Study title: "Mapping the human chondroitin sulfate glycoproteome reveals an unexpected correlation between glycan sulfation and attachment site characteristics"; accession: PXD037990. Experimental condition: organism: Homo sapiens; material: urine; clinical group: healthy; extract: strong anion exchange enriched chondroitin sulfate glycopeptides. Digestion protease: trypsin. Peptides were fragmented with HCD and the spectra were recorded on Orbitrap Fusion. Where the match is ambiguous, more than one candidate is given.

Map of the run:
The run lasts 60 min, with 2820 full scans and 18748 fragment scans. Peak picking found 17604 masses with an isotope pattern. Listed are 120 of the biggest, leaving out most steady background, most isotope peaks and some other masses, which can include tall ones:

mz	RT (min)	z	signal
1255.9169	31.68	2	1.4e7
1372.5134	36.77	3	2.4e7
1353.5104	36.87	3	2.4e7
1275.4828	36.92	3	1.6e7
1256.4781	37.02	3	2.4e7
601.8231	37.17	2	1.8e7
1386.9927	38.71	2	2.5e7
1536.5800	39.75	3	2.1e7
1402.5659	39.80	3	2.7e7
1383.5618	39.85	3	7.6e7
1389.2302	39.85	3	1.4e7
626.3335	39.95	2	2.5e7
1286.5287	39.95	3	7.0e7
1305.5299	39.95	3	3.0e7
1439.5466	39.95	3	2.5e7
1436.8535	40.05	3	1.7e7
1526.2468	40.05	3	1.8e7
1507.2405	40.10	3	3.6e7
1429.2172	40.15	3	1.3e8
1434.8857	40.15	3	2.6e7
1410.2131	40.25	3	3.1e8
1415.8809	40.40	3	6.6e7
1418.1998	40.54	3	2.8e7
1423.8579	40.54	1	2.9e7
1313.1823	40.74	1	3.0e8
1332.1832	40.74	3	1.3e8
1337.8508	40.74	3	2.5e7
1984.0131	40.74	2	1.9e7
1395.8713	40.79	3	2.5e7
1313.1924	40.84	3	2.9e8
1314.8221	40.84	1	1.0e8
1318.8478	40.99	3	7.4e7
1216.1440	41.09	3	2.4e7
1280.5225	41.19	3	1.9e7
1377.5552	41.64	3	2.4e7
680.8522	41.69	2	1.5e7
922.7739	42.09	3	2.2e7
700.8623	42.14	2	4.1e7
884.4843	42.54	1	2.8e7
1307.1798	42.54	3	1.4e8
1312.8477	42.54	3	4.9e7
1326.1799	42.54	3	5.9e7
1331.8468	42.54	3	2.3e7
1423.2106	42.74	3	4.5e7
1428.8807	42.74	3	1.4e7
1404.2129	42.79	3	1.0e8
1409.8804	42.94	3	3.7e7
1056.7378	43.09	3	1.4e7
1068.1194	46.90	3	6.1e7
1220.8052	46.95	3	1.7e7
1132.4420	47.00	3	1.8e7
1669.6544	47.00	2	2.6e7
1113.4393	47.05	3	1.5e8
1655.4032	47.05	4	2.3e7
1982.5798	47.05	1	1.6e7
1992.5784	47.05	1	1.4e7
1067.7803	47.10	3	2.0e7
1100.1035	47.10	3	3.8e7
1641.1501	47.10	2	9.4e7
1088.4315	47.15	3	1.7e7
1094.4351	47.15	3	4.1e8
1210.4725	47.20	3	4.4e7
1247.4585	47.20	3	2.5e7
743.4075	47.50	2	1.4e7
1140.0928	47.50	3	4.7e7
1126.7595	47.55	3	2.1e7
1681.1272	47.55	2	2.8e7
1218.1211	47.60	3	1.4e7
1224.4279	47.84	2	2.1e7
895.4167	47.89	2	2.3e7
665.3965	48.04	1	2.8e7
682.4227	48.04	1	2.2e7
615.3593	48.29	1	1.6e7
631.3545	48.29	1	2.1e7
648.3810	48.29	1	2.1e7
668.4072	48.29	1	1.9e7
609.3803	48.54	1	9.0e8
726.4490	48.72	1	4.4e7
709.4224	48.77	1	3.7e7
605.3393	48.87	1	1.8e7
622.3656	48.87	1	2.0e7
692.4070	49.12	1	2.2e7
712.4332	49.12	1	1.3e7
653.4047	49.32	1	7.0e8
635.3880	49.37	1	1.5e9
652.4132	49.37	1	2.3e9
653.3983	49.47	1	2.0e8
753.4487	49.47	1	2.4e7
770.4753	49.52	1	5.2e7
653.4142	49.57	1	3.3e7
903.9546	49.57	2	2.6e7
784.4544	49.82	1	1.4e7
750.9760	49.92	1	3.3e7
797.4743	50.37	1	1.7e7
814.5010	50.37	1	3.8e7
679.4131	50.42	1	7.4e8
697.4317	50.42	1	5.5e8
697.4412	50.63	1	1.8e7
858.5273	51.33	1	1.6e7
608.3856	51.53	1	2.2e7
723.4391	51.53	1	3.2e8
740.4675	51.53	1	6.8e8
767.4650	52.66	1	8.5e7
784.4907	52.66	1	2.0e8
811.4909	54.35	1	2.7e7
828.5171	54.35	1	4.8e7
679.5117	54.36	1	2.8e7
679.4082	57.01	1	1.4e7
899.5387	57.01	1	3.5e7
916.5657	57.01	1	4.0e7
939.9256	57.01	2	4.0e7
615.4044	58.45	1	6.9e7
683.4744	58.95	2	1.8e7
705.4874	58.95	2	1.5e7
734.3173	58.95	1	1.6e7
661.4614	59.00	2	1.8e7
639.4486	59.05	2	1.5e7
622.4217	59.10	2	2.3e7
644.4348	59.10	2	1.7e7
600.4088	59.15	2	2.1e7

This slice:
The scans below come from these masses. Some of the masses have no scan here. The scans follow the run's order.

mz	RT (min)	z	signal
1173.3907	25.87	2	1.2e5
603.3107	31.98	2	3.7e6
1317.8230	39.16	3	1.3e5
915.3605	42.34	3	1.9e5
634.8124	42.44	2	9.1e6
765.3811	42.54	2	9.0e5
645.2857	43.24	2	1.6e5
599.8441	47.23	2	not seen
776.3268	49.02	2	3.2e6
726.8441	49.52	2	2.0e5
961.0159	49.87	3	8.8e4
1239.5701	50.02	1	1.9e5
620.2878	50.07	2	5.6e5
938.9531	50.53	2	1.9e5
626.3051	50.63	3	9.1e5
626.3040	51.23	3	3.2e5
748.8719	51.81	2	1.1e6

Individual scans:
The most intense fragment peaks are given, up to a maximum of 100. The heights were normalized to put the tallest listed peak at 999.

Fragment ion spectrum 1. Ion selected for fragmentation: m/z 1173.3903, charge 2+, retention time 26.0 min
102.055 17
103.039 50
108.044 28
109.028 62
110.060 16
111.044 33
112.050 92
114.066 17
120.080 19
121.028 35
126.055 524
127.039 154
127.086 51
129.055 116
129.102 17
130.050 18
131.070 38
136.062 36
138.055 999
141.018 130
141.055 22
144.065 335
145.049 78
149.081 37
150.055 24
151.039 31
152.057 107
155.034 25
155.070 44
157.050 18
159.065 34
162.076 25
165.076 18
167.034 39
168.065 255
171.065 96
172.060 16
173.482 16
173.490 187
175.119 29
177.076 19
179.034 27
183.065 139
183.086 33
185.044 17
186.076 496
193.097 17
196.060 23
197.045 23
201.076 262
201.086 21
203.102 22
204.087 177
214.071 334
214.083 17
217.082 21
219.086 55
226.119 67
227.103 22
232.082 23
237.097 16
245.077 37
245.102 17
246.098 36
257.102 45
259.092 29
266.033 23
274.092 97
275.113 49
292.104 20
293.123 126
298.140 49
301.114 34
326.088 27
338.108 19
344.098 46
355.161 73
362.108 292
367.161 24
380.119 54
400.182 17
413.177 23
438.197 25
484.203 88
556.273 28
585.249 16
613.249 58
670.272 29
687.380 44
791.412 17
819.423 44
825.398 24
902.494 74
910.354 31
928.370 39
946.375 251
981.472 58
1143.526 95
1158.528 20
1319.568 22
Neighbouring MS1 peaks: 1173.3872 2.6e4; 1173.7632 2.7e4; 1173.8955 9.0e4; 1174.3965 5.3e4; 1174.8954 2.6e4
Candidates, best first: unknown

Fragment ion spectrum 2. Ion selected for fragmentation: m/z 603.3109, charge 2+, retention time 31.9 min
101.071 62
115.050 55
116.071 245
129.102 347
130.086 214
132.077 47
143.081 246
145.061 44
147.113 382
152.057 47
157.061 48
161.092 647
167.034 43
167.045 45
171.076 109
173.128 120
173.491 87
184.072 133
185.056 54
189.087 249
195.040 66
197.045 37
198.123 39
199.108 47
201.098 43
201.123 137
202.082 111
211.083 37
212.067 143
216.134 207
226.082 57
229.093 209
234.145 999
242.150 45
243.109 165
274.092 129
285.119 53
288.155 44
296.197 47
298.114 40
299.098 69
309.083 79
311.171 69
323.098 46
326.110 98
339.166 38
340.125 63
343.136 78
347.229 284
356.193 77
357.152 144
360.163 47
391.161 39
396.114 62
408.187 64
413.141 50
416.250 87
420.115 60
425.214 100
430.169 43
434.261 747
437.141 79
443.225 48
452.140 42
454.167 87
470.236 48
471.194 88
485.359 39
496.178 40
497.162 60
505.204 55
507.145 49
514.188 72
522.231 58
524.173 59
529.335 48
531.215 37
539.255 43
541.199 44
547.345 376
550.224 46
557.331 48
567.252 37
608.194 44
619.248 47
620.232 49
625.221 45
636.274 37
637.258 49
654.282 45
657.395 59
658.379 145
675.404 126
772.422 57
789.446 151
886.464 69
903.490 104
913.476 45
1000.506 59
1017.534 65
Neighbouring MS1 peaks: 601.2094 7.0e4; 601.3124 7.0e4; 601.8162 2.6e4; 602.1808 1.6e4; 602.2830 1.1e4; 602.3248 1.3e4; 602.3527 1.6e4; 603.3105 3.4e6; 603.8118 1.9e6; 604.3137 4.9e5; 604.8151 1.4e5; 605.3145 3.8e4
Candidates, best first:
1. TSNNNQLSLSK | 0.99
What each peak is: 234.145 -> y2; 434.261 -> y4; 161.092 -> a2; 147.113 -> y1; 547.345 -> y5; 129.102 -> y1-H2O; 347.229 -> y3; 189.087 -> b2; 130.086 -> y1-NH3; 229.093 -> int. NN; 216.134 -> y2-H2O; 243.109 -> int. NQ; 789.446 -> y7; 658.379 -> y6-NH3; 357.152 -> int. NNQ; 201.123 -> int. LS; 184.072 -> int. SN-H2O; 675.404 -> y6; 173.128 -> int. LS-CO; 202.082 -> int. SN; 171.076 -> b2-H2O; 903.490 -> y8; 471.194 -> int. NNNQ; 416.250 -> y4-H2O; 343.136 -> int. NNN; 356.193 -> int. NQL; 514.188 -> b5-NH3; 886.464 -> y8-NH3; 1017.534 -> y9; 101.071 -> imm(Q); 1000.506 -> y9-NH3; 657.395 -> y6-H2O; 772.422 -> y7-NH3; 285.119 -> b3-H2O; 443.225 -> int. NQLS; 470.236 -> int. NNQL; 529.335 -> y5-H2O; 242.150 -> int. QL; 288.155 -> int. SLS; 430.169 -> int. SNNN; 201.098 -> int. NN-CO; 531.215 -> b5

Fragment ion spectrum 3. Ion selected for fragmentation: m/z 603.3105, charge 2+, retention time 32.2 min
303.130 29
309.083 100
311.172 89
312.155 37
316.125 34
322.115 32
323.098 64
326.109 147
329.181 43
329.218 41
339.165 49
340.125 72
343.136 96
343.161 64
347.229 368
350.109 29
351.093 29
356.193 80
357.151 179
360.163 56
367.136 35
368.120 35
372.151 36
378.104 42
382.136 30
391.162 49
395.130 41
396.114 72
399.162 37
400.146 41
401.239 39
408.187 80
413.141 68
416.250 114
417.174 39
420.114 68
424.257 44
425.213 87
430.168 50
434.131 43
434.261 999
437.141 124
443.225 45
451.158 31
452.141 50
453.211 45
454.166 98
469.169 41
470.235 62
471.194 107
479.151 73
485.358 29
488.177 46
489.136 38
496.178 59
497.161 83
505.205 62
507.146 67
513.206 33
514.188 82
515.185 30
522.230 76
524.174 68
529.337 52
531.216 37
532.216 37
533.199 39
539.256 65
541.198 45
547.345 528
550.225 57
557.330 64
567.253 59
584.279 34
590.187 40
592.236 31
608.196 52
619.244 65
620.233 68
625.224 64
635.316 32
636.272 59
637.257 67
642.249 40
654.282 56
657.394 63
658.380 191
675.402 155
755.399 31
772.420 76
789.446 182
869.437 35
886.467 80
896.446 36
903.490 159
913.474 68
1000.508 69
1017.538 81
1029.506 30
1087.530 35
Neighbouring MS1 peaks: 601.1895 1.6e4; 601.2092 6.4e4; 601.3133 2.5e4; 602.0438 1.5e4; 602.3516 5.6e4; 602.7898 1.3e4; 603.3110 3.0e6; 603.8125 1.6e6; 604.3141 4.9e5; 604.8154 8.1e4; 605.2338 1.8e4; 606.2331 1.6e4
The same precursor as scan 2 and at about the same time. The peaks in common include that scan's b5, y3, y4, y5, y6, y7, y8 and y9.
Candidates, best first:
1. TSNNNQLSLSK | 0.99
What each peak is: 434.261 -> y4; 547.345 -> y5; 347.229 -> y3; 658.380 -> y6-NH3; 789.446 -> y7; 357.151 -> int. NNQ; 903.490 -> y8; 675.402 -> y6; 416.250 -> y4-H2O; 471.194 -> int. NNNQ; 343.136 -> int. NNN; 311.172 -> int. QLS-H2O; 514.188 -> b5-NH3; 1017.538 -> y9; 356.193 -> int. NQL; 886.467 -> y8-NH3; 772.420 -> y7-NH3; 1000.508 -> y9-NH3; 657.394 -> y6-H2O; 470.235 -> int. NNQL; 529.337 -> y5-H2O; 430.168 -> int. SNNN; 443.225 -> int. NQLS; 329.181 -> int. QLS; 329.218 -> y3-H2O; 400.146 -> b4-NH3; 642.249 -> b6-NH3; 417.174 -> b4; 401.239 -> int. LSLS; 399.162 -> b4-H2O; 531.216 -> b5; 1087.530 -> y10-NH3; 316.125 -> int. SNN; 513.206 -> b5-H2O; 303.130 -> b3

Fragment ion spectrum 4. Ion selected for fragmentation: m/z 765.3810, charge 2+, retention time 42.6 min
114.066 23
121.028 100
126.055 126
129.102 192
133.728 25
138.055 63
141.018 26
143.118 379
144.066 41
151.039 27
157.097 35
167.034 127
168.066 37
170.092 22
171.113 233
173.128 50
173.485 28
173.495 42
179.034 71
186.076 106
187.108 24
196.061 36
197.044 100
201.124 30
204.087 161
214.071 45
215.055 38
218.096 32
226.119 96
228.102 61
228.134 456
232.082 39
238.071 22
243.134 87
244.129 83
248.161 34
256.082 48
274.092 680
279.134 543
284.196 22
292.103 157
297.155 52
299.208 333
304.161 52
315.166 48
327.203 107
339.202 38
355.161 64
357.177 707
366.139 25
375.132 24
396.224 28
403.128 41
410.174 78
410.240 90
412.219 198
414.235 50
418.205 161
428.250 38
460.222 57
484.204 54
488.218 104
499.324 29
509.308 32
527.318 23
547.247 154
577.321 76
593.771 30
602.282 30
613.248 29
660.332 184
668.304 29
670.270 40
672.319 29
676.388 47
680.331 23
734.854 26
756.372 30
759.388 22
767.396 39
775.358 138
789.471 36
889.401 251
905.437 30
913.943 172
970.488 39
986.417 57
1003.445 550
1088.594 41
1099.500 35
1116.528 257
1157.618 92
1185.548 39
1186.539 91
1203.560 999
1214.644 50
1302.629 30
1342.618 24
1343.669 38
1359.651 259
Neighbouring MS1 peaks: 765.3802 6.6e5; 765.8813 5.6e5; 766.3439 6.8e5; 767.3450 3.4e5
Candidates, best first:
1. AVGVSLNNDLENRE | 0.99
What each peak is: 1203.560 -> y10; 357.177 -> int. LEN; 1003.445 -> y8; 228.134 -> b3; 143.118 -> a2; 299.208 -> a4; 1359.651 -> y12; 1116.528 -> y9; 889.401 -> y7; 171.113 -> b2; 129.102 -> int. VG-CO; 660.332 -> y5; 418.205 -> y3; 547.247 -> y4; 775.358 -> y6; 327.203 -> b4; 226.119 -> int. GVS-H2O; 1186.539 -> y10-NH3; 243.134 -> int. LE; 244.129 -> int. GVS; 986.417 -> y8-NH3; 304.161 -> y2; 297.155 -> int. SLN-H2O; 414.235 -> b5; 173.128 -> int. SL-CO; 315.166 -> int. SLN; 1185.548 -> y10-H2O; 157.097 -> int. VG; 1099.500 -> y9-NH3; 509.308 -> b6-H2O; 756.372 -> precursor-H2O^2; 201.124 -> int. SL; 1302.629 -> y11; 593.771 -> y10-NH3^2; 602.282 -> y10^2; 499.324 -> a6; 396.224 -> b5-H2O; 1342.618 -> y12-NH3; 187.108 -> int. VS; 527.318 -> b6; 680.331 -> y12^2

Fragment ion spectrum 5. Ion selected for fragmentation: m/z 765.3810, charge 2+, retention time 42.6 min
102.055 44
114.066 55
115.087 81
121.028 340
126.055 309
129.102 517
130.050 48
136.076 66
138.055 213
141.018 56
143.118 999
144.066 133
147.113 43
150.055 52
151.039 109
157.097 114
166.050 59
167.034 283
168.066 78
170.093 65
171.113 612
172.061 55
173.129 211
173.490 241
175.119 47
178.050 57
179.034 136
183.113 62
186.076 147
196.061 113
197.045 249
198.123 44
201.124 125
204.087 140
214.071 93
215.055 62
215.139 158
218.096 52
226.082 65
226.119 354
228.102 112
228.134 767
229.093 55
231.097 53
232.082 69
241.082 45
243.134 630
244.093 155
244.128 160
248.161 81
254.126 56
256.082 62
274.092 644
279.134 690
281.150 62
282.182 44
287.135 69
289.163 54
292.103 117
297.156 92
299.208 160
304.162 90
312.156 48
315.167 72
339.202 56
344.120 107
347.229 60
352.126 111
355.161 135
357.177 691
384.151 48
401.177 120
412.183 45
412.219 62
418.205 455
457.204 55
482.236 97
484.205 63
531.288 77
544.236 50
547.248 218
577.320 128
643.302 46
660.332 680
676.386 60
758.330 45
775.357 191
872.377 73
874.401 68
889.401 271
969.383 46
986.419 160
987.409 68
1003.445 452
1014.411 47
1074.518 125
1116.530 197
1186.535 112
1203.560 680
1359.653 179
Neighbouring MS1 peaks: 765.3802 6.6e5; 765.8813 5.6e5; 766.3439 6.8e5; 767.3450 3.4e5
The same precursor as scan 4 and at about the same time. Shared peaks include scan 4's y4, y5, y6, y7, y8, y9, y10 and y12.
Candidates, best first:
1. AVGVSLNNDLENRE | 0.99
What each peak is: 143.118 -> a2; 228.134 -> b3; 357.177 -> int. LEN; 1203.560 -> y10; 660.332 -> y5; 171.113 -> b2; 418.205 -> y3; 1003.445 -> y8; 226.119 -> int. GVS-H2O; 889.401 -> y7; 547.248 -> y4; 1116.530 -> y9; 775.357 -> y6; 1359.653 -> y12; 986.419 -> y8-NH3; 244.128 -> int. GVS; 401.177 -> y3-NH3; 1186.535 -> y10-NH3; 344.120 -> int. NND; 297.156 -> int. SLN-H2O; 304.162 -> y2; 872.377 -> y7-NH3; 315.167 -> int. SLN; 287.135 -> y2-NH3; 457.204 -> int. LNND; 130.050 -> y1-H2O; 643.302 -> y5-NH3; 758.330 -> y6-NH3; 102.055 -> imm(E)

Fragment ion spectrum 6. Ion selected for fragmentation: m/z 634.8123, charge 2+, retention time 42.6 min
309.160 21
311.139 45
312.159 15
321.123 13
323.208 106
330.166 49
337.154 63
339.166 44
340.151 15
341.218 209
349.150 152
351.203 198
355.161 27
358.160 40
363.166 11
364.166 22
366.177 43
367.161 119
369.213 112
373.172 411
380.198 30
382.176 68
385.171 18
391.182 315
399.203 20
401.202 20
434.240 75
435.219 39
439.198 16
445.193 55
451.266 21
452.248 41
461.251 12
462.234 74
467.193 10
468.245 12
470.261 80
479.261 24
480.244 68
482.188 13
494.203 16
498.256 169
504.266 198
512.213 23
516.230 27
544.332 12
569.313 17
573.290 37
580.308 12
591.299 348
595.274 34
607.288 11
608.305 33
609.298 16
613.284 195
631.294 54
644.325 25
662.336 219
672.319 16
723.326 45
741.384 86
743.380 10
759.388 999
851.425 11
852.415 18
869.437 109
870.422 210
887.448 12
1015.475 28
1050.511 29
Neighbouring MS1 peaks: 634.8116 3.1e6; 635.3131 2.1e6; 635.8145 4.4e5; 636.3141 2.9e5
Candidates, best first:
1. AFYQPASIEDK | 0.99
What each peak is: 759.388 -> y7; 373.172 -> y3-H2O; 591.299 -> y5; 391.182 -> y3; 662.336 -> y6; 870.422 -> y8-NH3; 504.266 -> y4; 613.284 -> int. PASIED; 498.256 -> int. PASIE; 369.213 -> int. PASI; 869.437 -> y8-H2O; 741.384 -> y7-H2O; 382.176 -> b3; 445.193 -> int. SIED; 330.166 -> int. SIE; 311.139 -> int. FY; 358.160 -> int. IED; 435.219 -> y8-H2O^2; 573.290 -> y5-H2O; 380.198 -> y7^2; 1050.511 -> y9; 644.325 -> y6-H2O; 364.166 -> b3-H2O; 401.202 -> int. ASIE; 439.198 -> int. FYQ; 340.151 -> int. IED-H2O; 887.448 -> y8; 607.288 -> b5

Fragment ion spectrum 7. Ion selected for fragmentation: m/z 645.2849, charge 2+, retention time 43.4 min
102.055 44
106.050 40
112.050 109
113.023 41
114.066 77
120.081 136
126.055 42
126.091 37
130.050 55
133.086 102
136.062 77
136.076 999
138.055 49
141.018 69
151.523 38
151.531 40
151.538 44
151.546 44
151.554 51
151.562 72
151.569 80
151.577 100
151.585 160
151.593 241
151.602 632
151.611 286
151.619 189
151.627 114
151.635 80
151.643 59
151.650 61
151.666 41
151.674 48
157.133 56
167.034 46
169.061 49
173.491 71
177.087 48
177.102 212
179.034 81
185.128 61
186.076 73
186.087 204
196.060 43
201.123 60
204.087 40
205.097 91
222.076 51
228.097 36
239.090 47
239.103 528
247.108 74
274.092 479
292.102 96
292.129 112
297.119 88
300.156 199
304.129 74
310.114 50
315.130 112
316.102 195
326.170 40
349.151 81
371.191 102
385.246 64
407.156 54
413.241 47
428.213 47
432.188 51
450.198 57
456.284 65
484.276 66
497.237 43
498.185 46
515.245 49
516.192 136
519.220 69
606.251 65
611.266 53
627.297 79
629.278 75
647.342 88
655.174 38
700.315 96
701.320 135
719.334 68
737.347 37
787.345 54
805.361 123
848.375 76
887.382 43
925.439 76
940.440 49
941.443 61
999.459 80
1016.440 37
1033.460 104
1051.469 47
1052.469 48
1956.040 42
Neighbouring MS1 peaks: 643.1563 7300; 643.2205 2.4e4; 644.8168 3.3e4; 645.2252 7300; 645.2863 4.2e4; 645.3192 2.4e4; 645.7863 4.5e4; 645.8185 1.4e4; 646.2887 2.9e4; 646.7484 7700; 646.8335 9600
Candidates, best first:
1. GFSGTSSLEGQYG | 0.99
What each peak is: 136.076 -> imm(Y); 239.103 -> y2; 177.102 -> a2; 300.156 -> int. LEG; 120.081 -> imm(F); 292.129 -> b3; 315.130 -> int. EGQ; 1033.460 -> b11-H2O; 205.097 -> b2; 297.119 -> int. EGQ-H2O; 349.151 -> b4; 848.375 -> b9-H2O; 519.220 -> b6-H2O; 719.334 -> b8-H2O; 606.251 -> b7-H2O; 450.198 -> b5; 407.156 -> y4-NH3; 432.188 -> b5-H2O; 1052.469 -> b11 M+1; 428.213 -> int. LEGQ; 1051.469 -> b11; 102.055 -> imm(E); 737.347 -> b8

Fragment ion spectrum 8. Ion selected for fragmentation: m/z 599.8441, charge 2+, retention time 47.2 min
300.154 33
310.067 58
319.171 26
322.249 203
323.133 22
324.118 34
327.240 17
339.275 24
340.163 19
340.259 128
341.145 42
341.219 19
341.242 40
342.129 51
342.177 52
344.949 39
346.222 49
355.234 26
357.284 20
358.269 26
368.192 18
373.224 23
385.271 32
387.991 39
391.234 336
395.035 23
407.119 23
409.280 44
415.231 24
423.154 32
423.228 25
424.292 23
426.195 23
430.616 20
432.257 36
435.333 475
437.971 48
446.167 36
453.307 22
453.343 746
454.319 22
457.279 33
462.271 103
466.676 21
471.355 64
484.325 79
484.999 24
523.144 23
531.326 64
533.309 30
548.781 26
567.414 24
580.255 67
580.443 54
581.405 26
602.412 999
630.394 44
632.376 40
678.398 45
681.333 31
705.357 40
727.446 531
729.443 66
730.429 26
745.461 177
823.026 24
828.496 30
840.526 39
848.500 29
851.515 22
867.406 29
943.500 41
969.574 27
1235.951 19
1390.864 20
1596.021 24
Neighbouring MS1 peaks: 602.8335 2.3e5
Candidates, best first:
1. ETQIPVVLSGR | 0.90
What each peak is: 727.446 -> y7; 531.326 -> y5; 342.129 -> b3-NH3; 630.394 -> y6; 341.145 -> b3-H2O; 840.526 -> y8; 432.257 -> y4; 319.171 -> y3; 415.231 -> y4-NH3

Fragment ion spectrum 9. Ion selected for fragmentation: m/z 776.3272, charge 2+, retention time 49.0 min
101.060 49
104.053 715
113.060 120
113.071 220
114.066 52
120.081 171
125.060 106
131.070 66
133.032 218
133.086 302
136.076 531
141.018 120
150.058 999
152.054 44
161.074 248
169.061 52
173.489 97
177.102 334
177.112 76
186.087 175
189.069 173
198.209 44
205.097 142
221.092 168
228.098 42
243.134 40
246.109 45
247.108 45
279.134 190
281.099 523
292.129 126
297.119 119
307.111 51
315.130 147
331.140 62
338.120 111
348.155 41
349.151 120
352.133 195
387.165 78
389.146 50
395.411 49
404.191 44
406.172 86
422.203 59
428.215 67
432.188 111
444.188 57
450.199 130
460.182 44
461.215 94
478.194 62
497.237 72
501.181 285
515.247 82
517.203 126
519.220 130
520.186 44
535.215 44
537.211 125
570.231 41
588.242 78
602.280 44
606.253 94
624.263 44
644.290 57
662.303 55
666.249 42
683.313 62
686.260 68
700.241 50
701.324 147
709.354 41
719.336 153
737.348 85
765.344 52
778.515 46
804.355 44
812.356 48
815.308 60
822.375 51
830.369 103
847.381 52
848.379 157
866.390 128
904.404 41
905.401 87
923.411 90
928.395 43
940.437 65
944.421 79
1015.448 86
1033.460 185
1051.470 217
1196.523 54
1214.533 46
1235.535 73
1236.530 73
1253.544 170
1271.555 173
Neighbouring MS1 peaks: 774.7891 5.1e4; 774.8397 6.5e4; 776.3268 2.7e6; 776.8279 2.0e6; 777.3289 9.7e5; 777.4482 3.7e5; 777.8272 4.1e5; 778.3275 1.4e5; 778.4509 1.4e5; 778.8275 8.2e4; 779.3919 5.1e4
Relative to scan 7, this peptide measures about 262.08 Da heavier. The peaks in common include scan 7's b2, b3, b4, b5, b8 and b11. Moved by the same mass: that scan's y2 to 501.181 (y4 here).
Candidates, best first:
1. GFSGTSSLEGQYGMM | 0.99
What each peak is: 150.058 -> y1; 104.053 -> imm(M); 136.076 -> imm(Y); 281.099 -> y2; 177.102 -> a2; 501.181 -> y4; 161.074 -> int. GM-CO; 1051.470 -> b11; 352.133 -> int. YGM; 1033.460 -> b11-H2O; 186.087 -> int. GQ; 1271.555 -> b13; 189.069 -> int. GM; 120.081 -> imm(F); 1253.544 -> b13-H2O; 221.092 -> int. YG; 848.379 -> b9-H2O; 719.336 -> b8-H2O; 315.130 -> int. EGQ; 205.097 -> b2; 519.220 -> b6-H2O; 450.199 -> b5; 866.390 -> b9; 292.129 -> b3; 349.151 -> b4; 297.119 -> int. EGQ-H2O; 432.188 -> b5-H2O; 338.120 -> y3; 606.253 -> b7-H2O; 923.411 -> b10; 905.401 -> b10-H2O; 406.172 -> int. GQYG; 737.348 -> b8; 686.260 -> y6; 428.215 -> int. LEGQ; 331.140 -> b4-H2O; 478.194 -> int. EGQY; 815.308 -> y7; 422.203 -> a5; 1196.523 -> b12-H2O; 1214.533 -> b12; 246.109 -> int. SGT; 624.263 -> b7; 928.395 -> y8; 228.098 -> int. SGT-H2O; 709.354 -> a8; 243.134 -> int. LE

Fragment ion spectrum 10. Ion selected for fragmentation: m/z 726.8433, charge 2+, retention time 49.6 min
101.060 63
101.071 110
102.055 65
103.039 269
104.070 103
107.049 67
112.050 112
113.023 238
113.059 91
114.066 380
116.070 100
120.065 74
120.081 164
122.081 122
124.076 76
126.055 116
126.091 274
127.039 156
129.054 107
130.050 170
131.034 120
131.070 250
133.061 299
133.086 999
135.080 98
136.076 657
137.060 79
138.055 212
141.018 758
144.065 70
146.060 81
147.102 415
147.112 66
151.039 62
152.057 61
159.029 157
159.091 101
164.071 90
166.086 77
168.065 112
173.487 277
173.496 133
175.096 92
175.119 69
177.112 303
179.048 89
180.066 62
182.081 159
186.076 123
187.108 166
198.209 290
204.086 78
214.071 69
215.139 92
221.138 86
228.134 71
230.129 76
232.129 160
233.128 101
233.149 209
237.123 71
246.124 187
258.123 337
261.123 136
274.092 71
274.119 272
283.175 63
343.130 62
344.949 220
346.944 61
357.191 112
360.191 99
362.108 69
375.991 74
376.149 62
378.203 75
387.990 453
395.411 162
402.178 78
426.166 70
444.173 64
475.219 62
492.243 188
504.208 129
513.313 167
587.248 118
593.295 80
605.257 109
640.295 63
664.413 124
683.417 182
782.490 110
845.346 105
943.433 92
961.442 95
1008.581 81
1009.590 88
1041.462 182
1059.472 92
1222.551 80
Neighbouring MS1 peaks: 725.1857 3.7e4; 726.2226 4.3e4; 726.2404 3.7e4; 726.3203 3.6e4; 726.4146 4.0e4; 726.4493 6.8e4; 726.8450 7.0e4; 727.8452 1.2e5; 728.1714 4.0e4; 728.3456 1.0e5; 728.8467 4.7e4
Candidates, best first:
1. WAVPDYQTPYVN | 0.80
What each peak is: 136.076 -> imm(Y); 258.123 -> b2; 133.061 -> y1; 492.243 -> y4; 1041.462 -> b9-NH3; 232.129 -> y2; 357.191 -> b3; 101.071 -> imm(Q); 159.091 -> imm(W); 961.442 -> b8; 943.433 -> b8-H2O; 593.295 -> y5; 230.129 -> a2; 475.219 -> y4-NH3

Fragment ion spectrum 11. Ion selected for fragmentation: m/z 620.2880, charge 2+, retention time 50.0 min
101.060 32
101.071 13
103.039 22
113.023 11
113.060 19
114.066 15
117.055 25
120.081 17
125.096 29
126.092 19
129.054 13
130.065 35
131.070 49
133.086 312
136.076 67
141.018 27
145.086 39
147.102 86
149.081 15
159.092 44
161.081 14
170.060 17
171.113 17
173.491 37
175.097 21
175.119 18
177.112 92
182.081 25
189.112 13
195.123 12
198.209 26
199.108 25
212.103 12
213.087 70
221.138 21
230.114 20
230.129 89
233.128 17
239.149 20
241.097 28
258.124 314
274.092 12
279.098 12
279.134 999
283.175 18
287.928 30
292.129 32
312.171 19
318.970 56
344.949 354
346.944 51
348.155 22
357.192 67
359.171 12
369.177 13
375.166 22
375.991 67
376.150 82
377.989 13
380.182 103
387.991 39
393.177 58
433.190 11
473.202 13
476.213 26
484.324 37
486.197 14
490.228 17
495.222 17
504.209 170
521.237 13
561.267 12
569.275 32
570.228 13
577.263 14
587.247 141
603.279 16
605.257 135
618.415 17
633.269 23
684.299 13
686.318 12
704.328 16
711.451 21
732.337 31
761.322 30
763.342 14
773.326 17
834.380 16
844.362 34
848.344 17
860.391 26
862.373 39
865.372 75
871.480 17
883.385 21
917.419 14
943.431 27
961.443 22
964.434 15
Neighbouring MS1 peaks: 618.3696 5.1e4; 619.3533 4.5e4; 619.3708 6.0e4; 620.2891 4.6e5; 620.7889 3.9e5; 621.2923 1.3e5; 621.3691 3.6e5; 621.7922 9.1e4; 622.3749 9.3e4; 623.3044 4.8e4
Candidates, best first:
1. WAVPDYQTPY | 0.99
What each peak is: 279.134 -> y2; 258.124 -> b2; 504.209 -> int. PDYQ; 605.257 -> int. PDYQT; 380.182 -> y3; 230.129 -> a2; 376.150 -> int. PDY; 865.372 -> y7-H2O; 136.076 -> imm(Y); 357.192 -> b3; 393.177 -> int. YQT; 159.092 -> imm(W); 569.275 -> b5; 732.337 -> b6; 943.431 -> b8-H2O; 860.391 -> b7; 182.081 -> y1; 375.166 -> int. YQT-H2O; 961.443 -> b8; 883.385 -> y7; 490.228 -> y4-H2O; 964.434 -> y8-H2O; 101.071 -> imm(Q)

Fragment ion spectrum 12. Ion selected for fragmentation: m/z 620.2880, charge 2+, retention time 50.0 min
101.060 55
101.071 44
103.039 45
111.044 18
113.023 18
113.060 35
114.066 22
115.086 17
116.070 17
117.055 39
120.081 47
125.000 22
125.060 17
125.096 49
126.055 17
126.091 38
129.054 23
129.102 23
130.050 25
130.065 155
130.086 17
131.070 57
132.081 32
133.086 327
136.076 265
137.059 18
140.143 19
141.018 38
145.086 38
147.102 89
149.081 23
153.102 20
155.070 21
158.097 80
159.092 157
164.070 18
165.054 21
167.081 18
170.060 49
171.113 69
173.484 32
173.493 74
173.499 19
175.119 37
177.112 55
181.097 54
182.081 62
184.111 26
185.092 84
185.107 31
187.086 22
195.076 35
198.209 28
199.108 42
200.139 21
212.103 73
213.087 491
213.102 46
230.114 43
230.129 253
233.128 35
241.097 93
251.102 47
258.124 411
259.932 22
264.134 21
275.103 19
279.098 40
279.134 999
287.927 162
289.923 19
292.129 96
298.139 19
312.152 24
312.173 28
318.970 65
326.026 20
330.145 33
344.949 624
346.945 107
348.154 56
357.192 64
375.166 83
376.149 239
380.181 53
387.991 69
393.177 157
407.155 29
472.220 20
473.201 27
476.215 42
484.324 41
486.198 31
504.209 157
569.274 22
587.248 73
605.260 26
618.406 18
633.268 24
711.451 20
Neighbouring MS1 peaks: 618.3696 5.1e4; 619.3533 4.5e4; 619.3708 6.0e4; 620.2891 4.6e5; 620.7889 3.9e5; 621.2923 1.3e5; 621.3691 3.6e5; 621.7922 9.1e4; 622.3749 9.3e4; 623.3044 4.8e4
The same precursor as scan 11 and at about the same time. Shared peaks include that scan's b2, b3, b5, y1, y2 and y3.
Candidates, best first:
1. WAVPDYQTPY | 0.98
What each peak is: 279.134 -> y2; 258.124 -> b2; 136.076 -> imm(Y); 230.129 -> a2; 376.149 -> int. PDY; 504.209 -> int. PDYQ; 393.177 -> int. YQT; 159.092 -> imm(W); 375.166 -> int. YQT-H2O; 357.192 -> b3; 182.081 -> y1; 380.181 -> y3; 101.071 -> imm(Q); 407.155 -> int. DYQ; 605.260 -> int. PDYQT; 569.274 -> b5; 164.070 -> y1-H2O

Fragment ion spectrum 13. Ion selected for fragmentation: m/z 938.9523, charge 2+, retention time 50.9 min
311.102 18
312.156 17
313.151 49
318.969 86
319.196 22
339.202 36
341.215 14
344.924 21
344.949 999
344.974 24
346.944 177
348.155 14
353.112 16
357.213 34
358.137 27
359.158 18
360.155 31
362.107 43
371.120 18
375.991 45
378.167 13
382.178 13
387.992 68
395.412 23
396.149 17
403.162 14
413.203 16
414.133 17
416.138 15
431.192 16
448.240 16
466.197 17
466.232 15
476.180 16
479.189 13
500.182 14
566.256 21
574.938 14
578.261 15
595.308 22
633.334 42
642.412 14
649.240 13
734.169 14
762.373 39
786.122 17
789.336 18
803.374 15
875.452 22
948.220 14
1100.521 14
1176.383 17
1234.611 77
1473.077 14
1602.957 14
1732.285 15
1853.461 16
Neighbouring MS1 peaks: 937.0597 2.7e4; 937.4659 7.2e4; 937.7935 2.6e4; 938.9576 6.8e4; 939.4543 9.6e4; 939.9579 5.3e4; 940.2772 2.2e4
Candidates, best first:
1. DKITQEEGYAFFEATK | 0.90
What each peak is: 339.202 -> b3-H2O; 357.213 -> b3; 319.196 -> y3; 595.308 -> y5; 448.240 -> y4

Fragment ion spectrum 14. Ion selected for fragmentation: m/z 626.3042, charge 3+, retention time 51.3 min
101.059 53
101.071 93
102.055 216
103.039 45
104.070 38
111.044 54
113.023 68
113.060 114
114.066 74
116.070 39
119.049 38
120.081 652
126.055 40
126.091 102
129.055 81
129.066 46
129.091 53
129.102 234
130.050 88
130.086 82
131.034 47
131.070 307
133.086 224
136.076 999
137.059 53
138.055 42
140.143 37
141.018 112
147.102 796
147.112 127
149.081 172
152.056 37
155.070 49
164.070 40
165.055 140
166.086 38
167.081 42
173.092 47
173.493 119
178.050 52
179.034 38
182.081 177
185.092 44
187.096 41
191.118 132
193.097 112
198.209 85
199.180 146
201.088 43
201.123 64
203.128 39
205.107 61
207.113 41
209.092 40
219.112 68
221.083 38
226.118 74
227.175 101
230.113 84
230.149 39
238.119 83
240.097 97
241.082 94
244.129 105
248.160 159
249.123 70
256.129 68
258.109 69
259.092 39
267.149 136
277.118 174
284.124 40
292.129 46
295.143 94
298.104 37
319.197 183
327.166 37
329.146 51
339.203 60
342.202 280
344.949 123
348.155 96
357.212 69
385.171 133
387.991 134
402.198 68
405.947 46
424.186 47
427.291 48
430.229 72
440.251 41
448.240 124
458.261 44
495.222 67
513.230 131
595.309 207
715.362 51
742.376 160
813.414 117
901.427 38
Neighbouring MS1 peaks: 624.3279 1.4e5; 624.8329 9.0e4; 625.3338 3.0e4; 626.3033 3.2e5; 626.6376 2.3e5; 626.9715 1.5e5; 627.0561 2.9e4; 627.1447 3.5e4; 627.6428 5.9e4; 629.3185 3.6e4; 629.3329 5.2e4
The same neutral mass as scan 13, at another charge and at about the same time. Shared peaks include that scan's b3, y3, y4 and y5.
Candidates, best first:
1. DKITQEEGYAFFEATK | 0.99
What each peak is: 136.076 -> imm(Y); 120.081 -> imm(F); 129.102 -> y1-H2O; 102.055 -> imm(E); 595.309 -> y5; 319.197 -> y3; 742.376 -> y6; 248.160 -> y2; 147.112 -> y1; 448.240 -> y4; 813.414 -> y7; 244.129 -> b2; 348.155 -> int. FEA; 101.071 -> imm(Q); 130.086 -> y1-NH3; 226.118 -> b2-H2O; 430.229 -> y4-H2O; 357.212 -> b3; 495.222 -> int. AFFE; 339.203 -> b3-H2O; 715.362 -> b6; 424.186 -> int. FFE; 292.129 -> int. GYA; 458.261 -> b4; 440.251 -> b4-H2O; 230.149 -> y2-H2O; 116.070 -> y2-NH3^2; 901.427 -> b8

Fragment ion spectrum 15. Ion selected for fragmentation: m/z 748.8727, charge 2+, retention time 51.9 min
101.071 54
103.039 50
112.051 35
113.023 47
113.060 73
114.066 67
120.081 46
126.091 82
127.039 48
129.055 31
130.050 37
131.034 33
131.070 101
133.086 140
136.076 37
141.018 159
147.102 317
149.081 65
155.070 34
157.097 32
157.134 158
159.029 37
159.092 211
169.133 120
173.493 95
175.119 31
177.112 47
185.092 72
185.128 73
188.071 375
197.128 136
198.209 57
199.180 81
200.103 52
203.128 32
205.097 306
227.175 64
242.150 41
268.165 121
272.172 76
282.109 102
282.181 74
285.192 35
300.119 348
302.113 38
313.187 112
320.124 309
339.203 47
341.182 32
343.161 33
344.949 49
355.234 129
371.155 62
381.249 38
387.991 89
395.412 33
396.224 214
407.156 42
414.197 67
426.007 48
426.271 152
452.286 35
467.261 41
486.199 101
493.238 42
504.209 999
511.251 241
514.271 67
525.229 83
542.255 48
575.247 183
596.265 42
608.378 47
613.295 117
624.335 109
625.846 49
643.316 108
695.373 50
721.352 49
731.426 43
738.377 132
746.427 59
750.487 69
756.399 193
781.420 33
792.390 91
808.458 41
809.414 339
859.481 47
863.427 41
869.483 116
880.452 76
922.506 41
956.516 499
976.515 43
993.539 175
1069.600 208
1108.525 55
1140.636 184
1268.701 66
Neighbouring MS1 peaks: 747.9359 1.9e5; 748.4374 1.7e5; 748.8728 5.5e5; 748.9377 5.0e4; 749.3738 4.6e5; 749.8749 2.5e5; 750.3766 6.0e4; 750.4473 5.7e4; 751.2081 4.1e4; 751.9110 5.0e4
Candidates, best first:
1. AIPVAQDLNAPSDW | 0.99
What each peak is: 504.209 -> y4; 300.119 -> int. PSD; 320.124 -> y2; 205.097 -> y1; 511.251 -> int. PVAQD; 396.224 -> int. PVAQ; 159.092 -> imm(W); 575.247 -> y5; 993.539 -> b10; 157.134 -> a2; 268.165 -> int. PVA; 624.335 -> int. PVAQDL; 282.109 -> int. PSD-H2O; 486.199 -> y4-H2O; 282.181 -> b3; 185.128 -> b2; 414.197 -> int. VAQD; 371.155 -> int. APSD; 101.071 -> imm(Q); 695.373 -> b7; 976.515 -> b10-NH3; 407.156 -> y3; 808.458 -> b8; 922.506 -> b9; 302.113 -> y2-H2O; 381.249 -> b4; 452.286 -> b5; 343.161 -> int. DLN

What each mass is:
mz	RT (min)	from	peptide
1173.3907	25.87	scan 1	unlabelled
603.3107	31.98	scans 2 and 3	TSNNNQLSLSK
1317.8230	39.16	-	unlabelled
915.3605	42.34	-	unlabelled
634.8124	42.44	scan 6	AFYQPASIEDK
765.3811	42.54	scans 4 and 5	AVGVSLNNDLENRE
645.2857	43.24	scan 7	GFSGTSSLEGQYG
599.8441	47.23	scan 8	ETQIPVVLSGR
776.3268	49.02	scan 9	GFSGTSSLEGQYGMM
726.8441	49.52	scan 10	WAVPDYQTPYVN (uncertain)
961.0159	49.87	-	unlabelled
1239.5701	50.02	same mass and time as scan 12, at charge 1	WAVPDYQTPY
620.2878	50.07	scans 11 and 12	WAVPDYQTPY
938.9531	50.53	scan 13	DKITQEEGYAFFEATK
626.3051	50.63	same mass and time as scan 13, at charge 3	DKITQEEGYAFFEATK
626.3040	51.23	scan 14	DKITQEEGYAFFEATK
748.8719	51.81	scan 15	AIPVAQDLNAPSDW